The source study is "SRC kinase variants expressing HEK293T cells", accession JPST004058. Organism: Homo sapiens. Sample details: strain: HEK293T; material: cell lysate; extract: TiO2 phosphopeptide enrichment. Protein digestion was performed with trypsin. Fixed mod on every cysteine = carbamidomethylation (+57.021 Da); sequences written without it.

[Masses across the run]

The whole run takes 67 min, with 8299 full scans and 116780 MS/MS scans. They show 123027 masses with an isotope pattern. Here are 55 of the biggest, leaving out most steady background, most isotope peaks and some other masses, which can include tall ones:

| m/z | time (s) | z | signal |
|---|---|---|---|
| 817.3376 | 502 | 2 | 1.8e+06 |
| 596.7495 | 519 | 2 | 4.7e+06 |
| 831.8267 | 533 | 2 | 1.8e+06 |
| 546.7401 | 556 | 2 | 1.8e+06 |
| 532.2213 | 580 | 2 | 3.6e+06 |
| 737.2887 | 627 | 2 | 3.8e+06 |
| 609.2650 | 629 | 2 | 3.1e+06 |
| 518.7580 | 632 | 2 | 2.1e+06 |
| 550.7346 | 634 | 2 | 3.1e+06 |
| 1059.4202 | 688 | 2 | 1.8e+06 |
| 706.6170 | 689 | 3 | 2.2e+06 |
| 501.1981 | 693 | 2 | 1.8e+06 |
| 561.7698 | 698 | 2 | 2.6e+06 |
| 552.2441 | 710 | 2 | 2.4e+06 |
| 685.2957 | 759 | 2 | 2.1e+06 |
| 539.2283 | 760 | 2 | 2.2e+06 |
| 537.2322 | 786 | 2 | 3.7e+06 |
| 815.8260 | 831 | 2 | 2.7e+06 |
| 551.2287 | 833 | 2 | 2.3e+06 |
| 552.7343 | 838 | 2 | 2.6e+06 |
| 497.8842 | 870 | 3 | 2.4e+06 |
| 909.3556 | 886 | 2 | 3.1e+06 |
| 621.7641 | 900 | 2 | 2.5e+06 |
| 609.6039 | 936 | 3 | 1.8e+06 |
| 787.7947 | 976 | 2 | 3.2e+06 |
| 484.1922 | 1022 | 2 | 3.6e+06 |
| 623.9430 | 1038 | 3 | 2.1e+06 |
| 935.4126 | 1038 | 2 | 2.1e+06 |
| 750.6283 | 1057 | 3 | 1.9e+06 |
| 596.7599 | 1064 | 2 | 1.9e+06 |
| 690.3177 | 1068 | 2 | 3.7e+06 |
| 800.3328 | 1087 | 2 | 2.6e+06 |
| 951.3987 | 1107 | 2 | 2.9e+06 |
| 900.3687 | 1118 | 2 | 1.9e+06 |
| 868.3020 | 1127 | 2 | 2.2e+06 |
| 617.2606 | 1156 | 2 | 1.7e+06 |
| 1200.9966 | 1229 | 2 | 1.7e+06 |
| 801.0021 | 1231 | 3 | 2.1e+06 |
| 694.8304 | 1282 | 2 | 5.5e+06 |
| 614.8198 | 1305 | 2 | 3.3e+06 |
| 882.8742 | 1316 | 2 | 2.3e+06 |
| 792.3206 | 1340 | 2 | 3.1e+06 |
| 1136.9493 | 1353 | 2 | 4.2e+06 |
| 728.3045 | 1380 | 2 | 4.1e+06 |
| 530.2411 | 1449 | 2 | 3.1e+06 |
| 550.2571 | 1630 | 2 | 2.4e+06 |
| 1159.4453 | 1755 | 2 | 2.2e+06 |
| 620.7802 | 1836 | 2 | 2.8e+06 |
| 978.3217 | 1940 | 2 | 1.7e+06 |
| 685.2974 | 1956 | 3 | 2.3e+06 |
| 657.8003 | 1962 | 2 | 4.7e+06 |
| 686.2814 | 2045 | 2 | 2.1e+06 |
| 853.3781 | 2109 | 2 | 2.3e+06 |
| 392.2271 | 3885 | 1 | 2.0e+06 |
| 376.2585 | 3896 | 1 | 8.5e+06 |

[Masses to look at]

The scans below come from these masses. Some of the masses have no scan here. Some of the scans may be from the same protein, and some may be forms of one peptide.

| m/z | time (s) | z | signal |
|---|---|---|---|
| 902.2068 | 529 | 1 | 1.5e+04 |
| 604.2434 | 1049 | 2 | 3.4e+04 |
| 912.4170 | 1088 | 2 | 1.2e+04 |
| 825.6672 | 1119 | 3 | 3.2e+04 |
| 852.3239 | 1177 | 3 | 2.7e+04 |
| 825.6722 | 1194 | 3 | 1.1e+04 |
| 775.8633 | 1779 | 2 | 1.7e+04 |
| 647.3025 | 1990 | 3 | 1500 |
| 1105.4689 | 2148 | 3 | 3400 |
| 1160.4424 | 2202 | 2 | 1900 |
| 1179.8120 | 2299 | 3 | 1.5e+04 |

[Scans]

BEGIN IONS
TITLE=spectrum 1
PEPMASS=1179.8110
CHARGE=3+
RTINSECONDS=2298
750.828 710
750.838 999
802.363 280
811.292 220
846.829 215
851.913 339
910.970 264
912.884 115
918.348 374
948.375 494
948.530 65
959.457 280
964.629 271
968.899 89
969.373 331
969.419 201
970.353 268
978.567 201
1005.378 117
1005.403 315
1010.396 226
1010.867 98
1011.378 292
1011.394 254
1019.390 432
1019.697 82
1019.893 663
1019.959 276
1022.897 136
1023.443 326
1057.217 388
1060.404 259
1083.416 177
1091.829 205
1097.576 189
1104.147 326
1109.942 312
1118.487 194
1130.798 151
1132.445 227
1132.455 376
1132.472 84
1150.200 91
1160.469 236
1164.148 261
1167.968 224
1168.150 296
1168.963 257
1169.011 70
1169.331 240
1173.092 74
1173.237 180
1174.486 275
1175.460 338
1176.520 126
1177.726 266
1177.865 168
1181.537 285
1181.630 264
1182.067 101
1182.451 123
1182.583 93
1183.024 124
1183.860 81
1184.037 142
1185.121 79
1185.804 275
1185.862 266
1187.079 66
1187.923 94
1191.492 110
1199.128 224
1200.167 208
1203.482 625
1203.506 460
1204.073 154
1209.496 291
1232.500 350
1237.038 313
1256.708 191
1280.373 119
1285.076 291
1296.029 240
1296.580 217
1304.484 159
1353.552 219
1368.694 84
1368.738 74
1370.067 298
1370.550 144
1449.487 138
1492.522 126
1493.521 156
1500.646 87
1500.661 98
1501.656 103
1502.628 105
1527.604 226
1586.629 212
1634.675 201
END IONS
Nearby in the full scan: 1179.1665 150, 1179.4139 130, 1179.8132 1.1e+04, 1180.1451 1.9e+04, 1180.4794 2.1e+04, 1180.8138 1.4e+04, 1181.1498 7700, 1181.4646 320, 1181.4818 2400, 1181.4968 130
Likeliest peptide: TEDSIRDY[+79.9663]EDGMEVDTTPTVAGQFEDADVDH (confidence 85%)
Peak assignments: y_14^2 at 750.838; b_13^2 at 811.292; b_15^2 at 918.348; b_17-H2O^2 at 1010.396; b_17-NH3^2 at 1010.867; b_17^2 at 1019.390; b_17^2 iso1 at 1019.893; y_19^2 at 1023.443; b_8 at 1060.404; b_19-NH3^2 at 1109.942; y_10 at 1132.455; b_20^2 at 1167.968; y_11 at 1203.482; b_23^2 at 1296.029; b_10 at 1304.484; b_12 at 1492.522; b_12 iso1 at 1493.521; y_14 at 1500.661; y_14 iso1 at 1501.656

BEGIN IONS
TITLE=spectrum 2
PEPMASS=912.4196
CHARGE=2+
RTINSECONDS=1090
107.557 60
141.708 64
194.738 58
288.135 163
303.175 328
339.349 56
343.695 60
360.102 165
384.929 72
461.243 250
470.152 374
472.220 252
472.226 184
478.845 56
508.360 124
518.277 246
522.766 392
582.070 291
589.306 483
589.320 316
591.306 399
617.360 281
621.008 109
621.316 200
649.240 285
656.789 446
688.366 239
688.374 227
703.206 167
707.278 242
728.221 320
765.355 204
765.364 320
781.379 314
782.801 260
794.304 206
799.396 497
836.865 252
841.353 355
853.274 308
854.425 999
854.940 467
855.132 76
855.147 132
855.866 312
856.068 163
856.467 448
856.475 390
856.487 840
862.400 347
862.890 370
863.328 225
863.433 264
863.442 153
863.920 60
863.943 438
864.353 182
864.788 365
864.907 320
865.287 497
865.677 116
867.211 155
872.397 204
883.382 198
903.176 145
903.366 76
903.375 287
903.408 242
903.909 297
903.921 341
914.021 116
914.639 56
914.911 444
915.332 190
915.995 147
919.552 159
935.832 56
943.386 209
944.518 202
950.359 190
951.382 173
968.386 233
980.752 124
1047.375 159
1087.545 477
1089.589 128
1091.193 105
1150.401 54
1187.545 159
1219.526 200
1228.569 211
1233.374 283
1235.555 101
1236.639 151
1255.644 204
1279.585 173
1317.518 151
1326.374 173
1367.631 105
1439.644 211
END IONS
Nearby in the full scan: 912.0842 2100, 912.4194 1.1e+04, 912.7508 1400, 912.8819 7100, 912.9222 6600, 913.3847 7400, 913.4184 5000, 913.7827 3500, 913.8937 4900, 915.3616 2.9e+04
Likeliest peptide: AGTAT[+79.9663]SPAGSSPAVAGGTQR (confidence 50%); alternatively AGTATS[+79.9663]PAGSSPAVAGGTQR (confidence 30%); alternatively AGT[+79.9663]ATSPAGSSPAVAGGTQR (confidence 20%)
These differ only in where the modification sits.
Peak assignments (top candidate): y_2 at 303.175; y_4 at 461.243; y_5 at 518.277; y_6 at 589.306; y_7 at 688.374; b_9 at 794.304; y_18-H3PO4^2 at 799.396; y_9 at 856.467; b_10-H2O at 863.328; parent-H3PO4^2 at 863.433; parent-H2O^2 at 903.408; parent-NH3^2 at 903.909; b_11-H2O at 950.359; b_11 at 968.386; y_12 at 1087.545; y_14 at 1255.644

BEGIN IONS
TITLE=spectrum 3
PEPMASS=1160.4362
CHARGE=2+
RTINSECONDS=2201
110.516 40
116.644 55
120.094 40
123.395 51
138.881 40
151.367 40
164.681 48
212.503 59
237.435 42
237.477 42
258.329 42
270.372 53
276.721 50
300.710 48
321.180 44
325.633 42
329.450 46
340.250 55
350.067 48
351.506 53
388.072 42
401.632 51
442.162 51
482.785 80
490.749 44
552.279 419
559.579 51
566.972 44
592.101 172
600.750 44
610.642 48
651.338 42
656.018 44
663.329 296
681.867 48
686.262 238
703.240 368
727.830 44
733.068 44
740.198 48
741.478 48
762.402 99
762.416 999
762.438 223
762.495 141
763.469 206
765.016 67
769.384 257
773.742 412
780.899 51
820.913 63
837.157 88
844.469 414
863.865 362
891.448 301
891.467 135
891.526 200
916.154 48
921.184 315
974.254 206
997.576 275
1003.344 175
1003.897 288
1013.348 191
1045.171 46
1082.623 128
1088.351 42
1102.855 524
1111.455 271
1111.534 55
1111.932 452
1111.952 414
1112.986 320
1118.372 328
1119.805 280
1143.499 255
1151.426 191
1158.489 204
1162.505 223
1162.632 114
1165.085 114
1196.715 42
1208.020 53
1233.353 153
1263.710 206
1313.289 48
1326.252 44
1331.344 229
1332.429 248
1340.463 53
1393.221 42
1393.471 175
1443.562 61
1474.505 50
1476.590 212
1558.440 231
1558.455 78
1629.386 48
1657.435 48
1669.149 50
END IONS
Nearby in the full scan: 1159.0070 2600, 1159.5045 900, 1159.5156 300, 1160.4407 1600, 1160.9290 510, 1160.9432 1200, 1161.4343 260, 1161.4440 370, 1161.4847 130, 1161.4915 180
Likeliest peptide: unidentified

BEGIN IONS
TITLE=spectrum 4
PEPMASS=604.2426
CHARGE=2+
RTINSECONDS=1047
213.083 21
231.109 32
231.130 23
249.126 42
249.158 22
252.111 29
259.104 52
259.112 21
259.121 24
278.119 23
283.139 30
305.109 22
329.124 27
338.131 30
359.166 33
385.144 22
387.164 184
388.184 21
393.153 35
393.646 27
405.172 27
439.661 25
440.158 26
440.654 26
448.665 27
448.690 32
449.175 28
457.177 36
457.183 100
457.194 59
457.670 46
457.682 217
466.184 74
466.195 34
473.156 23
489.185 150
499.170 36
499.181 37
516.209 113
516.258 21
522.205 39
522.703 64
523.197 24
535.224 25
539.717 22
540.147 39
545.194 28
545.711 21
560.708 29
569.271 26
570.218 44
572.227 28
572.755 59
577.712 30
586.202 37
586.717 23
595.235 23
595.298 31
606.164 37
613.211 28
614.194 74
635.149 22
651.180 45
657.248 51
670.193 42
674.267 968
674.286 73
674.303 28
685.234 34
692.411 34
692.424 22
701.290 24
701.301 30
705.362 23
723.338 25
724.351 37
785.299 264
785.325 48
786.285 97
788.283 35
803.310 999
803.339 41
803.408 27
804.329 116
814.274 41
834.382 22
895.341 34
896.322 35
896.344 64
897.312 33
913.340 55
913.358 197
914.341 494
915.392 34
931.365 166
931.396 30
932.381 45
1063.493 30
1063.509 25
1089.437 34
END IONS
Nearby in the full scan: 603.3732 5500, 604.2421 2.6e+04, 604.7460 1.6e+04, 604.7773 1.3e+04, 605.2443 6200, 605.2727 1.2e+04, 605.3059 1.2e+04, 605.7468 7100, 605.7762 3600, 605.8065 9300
Likeliest peptide: EFQEANY[+79.9663]AR (confidence 99%)
Peak assignments: a_2 at 249.126; b_2-H2O at 259.104; y_5-NH3^2 at 329.124; b_3-H2O at 387.164; y_6-H2O^2 at 393.153; y_6-NH3^2 at 393.646; b_3 at 405.172; y_7-H2O^2 at 457.183; y_7-NH3^2 at 457.670; y_7^2 at 466.184; y_3 at 489.185; b_4-H2O at 516.209; y_8^2 at 539.717; y_4-NH3 at 586.202; parent-H2O^2 at 595.235; y_5-NH3 at 657.248; y_5 at 674.267; b_6-H2O at 701.290; y_6-H2O at 785.299; y_6-NH3 at 786.285; y_6 at 803.310; y_7-H2O at 913.358; y_7-NH3 at 914.341; y_7 at 931.365

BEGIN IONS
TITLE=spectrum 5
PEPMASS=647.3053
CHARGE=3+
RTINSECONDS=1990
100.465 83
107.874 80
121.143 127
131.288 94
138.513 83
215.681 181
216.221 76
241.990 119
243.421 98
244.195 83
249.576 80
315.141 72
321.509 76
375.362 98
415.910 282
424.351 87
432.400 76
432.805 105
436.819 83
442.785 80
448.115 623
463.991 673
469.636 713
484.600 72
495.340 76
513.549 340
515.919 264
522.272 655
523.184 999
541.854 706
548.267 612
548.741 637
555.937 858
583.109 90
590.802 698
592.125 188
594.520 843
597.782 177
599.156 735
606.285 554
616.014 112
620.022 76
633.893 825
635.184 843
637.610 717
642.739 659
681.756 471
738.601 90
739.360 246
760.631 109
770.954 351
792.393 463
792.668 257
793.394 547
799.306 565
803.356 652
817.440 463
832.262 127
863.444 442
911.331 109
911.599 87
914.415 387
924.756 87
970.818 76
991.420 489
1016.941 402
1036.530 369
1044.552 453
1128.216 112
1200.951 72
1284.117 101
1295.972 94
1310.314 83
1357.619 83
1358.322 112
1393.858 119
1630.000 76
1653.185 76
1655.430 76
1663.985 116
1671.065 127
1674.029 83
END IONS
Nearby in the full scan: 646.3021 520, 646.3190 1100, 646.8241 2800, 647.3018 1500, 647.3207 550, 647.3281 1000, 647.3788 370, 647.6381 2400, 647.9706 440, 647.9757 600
Likeliest peptide: LY[+79.9663]GAQFHPEVGLTENGK (confidence 90%)
Peak assignments: y_10^2 at 522.272; y_5 at 548.267; y_11^2 at 590.802; y_15^2 at 792.393; b_14-NH3^2 at 803.356; y_8 at 817.440

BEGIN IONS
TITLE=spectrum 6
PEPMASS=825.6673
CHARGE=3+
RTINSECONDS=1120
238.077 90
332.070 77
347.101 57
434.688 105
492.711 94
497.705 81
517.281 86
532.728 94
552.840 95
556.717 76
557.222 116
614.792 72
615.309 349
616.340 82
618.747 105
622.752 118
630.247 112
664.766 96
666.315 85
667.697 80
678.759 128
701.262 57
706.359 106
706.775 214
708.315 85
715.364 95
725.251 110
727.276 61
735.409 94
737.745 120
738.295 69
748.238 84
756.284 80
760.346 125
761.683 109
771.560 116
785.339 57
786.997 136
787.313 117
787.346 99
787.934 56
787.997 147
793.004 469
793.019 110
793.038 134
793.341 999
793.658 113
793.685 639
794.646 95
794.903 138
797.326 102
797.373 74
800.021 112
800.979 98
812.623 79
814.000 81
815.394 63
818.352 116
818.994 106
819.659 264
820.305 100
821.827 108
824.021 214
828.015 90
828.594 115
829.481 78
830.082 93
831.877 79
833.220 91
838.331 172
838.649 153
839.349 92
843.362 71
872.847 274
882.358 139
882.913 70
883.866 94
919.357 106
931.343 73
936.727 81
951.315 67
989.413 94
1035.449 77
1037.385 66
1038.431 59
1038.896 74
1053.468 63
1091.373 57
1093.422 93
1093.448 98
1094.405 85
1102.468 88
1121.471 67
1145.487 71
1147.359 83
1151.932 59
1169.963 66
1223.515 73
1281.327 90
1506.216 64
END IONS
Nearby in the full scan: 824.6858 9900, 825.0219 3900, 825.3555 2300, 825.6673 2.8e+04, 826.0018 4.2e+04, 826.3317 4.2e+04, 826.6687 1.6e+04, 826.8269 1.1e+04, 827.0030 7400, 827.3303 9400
Likeliest peptide: RTEARSS[+79.9663]DEENGPPSS[+79.9663]PDLDR (confidence 30%); alternatively RTEARSS[+79.9663]DEENGPPS[+79.9663]SPDLDR (confidence 20%); alternatively RTEARS[+79.9663]SDEENGPPSS[+79.9663]PDLDR (confidence 15%); alternatively RTEARS[+79.9663]SDEENGPPS[+79.9663]SPDLDR (confidence 10%)
These differ only in where the modification sits.
Peak assignments (top candidate): b_7^2 at 434.688; b_9^2 at 556.717; y_5 at 615.309; b_12^2 at 706.775; y_13-NH3^2 at 738.295; parent-H3PO4^3 at 793.004; parent-H3PO4^3 iso1 at 793.341; parent-H2O^3 at 819.659; b_15-H2O^2 at 838.331; y_16^2 at 931.343; b_19^2 at 1093.422; y_10-H2O at 1102.468

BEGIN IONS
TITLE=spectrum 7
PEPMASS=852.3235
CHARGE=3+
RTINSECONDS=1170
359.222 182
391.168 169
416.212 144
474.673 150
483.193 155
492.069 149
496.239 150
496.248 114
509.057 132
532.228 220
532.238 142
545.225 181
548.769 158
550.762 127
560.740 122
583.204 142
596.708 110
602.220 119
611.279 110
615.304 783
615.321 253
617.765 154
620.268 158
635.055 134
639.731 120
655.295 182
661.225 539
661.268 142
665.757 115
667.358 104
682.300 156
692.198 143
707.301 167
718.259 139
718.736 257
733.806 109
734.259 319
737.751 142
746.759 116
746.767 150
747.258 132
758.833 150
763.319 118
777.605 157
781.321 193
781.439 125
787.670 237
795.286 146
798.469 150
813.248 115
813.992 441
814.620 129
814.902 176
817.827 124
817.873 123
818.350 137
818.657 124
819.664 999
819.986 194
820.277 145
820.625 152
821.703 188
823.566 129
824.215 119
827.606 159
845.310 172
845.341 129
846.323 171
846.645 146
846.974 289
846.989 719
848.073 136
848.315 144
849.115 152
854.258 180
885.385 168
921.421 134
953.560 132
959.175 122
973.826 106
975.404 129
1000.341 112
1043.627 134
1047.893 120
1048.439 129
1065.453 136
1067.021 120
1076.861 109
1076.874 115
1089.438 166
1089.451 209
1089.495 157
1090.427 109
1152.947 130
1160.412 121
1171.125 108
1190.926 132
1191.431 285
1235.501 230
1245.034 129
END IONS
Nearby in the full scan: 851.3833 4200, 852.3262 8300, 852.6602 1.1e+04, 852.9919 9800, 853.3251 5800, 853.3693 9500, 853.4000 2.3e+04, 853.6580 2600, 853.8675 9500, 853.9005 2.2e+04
Likeliest peptide: RTEARS[+79.9663]S[+79.9663]DEENGPPSS[+79.9663]PDLDR (confidence 45%); alternatively RT[+79.9663]EARSS[+79.9663]DEENGPPSS[+79.9663]PDLDR (confidence 25%); alternatively RT[+79.9663]EARS[+79.9663]SDEENGPPSS[+79.9663]PDLDR (confidence 20%)
These differ only in where the modification sits.
Peak assignments (top candidate): b_6^2 at 391.168; b_7^2 at 474.673; b_8-H3PO4^2 at 483.193; y_9^2 at 532.228; y_10^2 at 560.740; b_9^2 at 596.708; y_5 at 615.304; y_11^2 at 617.765; b_10^2 at 661.225; b_11^2 at 718.259; b_12-H2O^2 at 737.751; b_12^2 at 746.759; b_12^2 iso1 at 747.258; b_6-H2O at 763.319; b_6 at 781.321; b_13^2 at 795.286; parent-H3PO4^3 at 819.664; parent-H2O^3 at 846.323; parent-NH3^3 at 846.645; parent-NH3^3 iso1 at 846.974; b_18^2 at 1076.861; b_20^2 at 1190.926; y_20-NH3^2 at 1191.431

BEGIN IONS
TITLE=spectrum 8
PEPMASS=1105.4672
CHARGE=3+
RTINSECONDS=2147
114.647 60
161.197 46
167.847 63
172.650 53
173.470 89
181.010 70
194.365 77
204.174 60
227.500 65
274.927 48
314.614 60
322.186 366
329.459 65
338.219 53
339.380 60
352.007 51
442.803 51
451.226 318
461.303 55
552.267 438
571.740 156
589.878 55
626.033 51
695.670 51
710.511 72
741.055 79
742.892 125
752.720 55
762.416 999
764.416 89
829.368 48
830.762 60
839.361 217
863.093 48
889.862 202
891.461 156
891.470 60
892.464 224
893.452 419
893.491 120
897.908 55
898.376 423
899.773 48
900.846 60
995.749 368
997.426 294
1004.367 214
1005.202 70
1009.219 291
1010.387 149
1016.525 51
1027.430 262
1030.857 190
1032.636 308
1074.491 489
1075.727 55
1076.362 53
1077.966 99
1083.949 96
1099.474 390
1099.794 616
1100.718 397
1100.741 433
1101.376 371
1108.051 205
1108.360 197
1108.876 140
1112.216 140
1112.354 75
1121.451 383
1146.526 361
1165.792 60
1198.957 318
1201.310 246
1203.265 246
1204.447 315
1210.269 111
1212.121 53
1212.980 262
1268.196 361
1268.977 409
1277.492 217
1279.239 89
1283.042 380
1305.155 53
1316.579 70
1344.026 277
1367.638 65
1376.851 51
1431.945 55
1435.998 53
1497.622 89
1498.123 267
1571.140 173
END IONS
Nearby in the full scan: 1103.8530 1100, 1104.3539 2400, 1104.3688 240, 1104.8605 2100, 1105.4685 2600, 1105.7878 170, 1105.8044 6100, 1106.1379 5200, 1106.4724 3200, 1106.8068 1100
Likeliest peptide: FEEESKEPVADEEEEDSDDDVEPITEFR (confidence 90%)
Peak assignments: y_2 at 322.186; y_3 at 451.226; y_4 at 552.267; y_6 at 762.416; y_15-NH3^2 at 889.862; y_7 at 891.461; y_15^2 at 898.376; y_17^2 at 1027.430; parent-H2O^3 at 1099.474; parent-NH3^3 at 1099.794; b_10 at 1146.526; y_22^2 at 1283.042

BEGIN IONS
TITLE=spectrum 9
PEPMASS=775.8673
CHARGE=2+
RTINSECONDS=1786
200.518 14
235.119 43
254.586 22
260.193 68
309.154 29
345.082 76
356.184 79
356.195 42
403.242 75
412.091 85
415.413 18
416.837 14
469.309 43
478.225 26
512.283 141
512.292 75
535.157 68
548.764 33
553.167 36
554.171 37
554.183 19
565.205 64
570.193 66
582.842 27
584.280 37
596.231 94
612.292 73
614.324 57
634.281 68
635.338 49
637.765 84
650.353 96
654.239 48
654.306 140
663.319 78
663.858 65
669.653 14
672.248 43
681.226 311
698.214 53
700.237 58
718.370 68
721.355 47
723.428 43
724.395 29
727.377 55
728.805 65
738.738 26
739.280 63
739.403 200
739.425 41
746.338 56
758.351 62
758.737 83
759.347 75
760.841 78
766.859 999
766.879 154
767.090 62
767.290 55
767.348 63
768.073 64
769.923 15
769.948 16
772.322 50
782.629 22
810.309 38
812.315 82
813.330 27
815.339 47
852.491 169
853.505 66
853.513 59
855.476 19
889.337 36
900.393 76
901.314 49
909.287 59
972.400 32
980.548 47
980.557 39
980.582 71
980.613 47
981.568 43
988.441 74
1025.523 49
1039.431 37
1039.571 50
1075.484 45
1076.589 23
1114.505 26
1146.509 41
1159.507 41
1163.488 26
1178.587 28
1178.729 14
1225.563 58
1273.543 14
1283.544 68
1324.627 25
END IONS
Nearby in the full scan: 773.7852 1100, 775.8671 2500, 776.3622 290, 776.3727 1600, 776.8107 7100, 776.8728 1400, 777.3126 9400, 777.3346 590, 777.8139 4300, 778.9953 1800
Likeliest peptide: EPTY[+79.9663]QLNIHDIK (confidence 99%)
Peak assignments: y_2 at 260.193; y_4 at 512.283; b_4-H2O at 553.167; internal PTY[+79.9663]Q at 570.193; y_9^2 at 612.292; b_10-NH3^2 at 637.765; y_10-NH3^2 at 654.306; b_5-H2O at 681.226; y_6 at 739.403; parent-H2O^2 at 766.859; parent-NH3^2 at 767.348; b_6 at 812.315; y_7 at 852.491; y_8 at 980.548; b_8 at 1039.431; b_10-H2O at 1273.543; y_10 at 1324.627

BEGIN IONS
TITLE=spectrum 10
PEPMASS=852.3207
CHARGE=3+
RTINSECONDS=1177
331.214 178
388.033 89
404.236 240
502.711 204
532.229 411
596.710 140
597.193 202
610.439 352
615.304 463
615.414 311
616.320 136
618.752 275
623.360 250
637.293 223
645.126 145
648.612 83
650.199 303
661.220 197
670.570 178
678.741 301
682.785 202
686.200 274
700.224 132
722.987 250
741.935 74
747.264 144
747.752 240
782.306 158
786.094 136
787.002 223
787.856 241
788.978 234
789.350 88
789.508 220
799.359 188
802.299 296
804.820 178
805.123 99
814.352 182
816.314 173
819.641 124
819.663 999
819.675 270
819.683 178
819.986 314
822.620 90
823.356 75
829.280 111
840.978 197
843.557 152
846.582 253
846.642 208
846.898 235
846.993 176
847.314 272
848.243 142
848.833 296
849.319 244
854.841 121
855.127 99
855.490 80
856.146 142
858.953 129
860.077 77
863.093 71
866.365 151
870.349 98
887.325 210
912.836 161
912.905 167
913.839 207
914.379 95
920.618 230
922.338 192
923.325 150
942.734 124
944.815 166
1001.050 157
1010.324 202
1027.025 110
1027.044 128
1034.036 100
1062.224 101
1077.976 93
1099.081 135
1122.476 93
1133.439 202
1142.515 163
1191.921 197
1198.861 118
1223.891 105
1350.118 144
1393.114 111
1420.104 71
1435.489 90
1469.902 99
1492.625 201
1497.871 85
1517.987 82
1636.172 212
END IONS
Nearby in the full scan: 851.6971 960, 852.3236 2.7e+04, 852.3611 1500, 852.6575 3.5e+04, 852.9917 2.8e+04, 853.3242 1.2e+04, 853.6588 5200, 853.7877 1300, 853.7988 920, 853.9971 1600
Likeliest peptide: no reliable match

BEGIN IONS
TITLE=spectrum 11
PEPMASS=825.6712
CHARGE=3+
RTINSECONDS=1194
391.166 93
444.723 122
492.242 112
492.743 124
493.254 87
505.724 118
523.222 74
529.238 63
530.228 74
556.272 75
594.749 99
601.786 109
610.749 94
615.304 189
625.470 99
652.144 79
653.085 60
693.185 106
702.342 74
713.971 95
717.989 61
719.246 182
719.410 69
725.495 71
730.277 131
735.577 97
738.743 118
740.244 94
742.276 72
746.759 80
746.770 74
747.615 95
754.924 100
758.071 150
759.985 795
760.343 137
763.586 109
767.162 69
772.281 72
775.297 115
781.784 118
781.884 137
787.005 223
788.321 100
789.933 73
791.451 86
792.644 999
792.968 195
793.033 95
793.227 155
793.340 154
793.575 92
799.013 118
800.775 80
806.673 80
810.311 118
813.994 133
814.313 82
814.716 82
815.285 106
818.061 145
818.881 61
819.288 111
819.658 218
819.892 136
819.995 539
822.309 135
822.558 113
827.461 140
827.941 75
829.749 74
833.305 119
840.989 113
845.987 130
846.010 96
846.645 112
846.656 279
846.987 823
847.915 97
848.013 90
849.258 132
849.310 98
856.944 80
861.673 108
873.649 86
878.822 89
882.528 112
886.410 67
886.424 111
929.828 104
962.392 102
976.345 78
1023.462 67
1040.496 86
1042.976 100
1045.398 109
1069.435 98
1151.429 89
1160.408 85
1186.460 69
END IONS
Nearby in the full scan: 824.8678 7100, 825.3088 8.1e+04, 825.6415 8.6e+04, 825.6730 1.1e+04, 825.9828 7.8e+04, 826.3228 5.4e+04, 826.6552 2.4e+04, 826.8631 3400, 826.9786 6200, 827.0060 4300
Likeliest peptide: RTEARS[+79.9663]S[+79.9663]DEENGPPSSPDLDR (confidence 45%); alternatively RT[+79.9663]EARSS[+79.9663]DEENGPPSSPDLDR (confidence 25%); alternatively RT[+79.9663]EARS[+79.9663]SDEENGPPSSPDLDR (confidence 15%)
These differ only in where the modification sits.
Peak assignments (top candidate): b_6^2 at 391.166; y_9^2 at 492.242; y_9^2 iso1 at 492.743; y_5 at 615.304; y_6 at 702.342; b_12^2 at 746.759; parent-H2O^3 at 819.658; parent-NH3^3 at 819.995; b_15-NH3^2 at 878.822; y_8 at 886.424; y_10-NH3 at 1023.462; y_10 at 1040.496; y_20-NH3^2 at 1151.429

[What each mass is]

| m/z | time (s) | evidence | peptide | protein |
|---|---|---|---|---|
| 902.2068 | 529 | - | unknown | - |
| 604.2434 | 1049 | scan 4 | EFQEANY[+79.9663]AR | PHC1 |
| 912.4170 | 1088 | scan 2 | AGTAT[+79.9663]SPAGSSPAVAGGTQR (site uncertain) | TCOF1 |
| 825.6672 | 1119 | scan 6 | RTEARSS[+79.9663]DEENGPPSS[+79.9663]PDLDR (only a guess) | AKT1S1, if the peptide is right |
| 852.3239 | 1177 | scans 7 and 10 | RTEARS[+79.9663]S[+79.9663]DEENGPPSS[+79.9663]PDLDR (site uncertain) | AKT1S1 |
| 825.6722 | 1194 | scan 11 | RTEARS[+79.9663]S[+79.9663]DEENGPPSSPDLDR (site uncertain) | AKT1S1 |
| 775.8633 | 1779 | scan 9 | EPTY[+79.9663]QLNIHDIK | UBR4 |
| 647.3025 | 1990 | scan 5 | LY[+79.9663]GAQFHPEVGLTENGK | GMPS |
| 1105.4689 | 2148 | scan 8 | FEEESKEPVADEEEEDSDDDVEPITEFR | CLNS1A |
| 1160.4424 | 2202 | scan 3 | unknown | - |
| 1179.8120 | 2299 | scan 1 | TEDSIRDY[+79.9663]EDGMEVDTTPTVAGQFEDADVDH | CLNS1A |

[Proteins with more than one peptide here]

- Scans 1 and 8: 2 peptides of Methylosome subunit pICln (CLNS1A, P54105). These scans cover residues 86-113 and 207-237 of its 237 residues.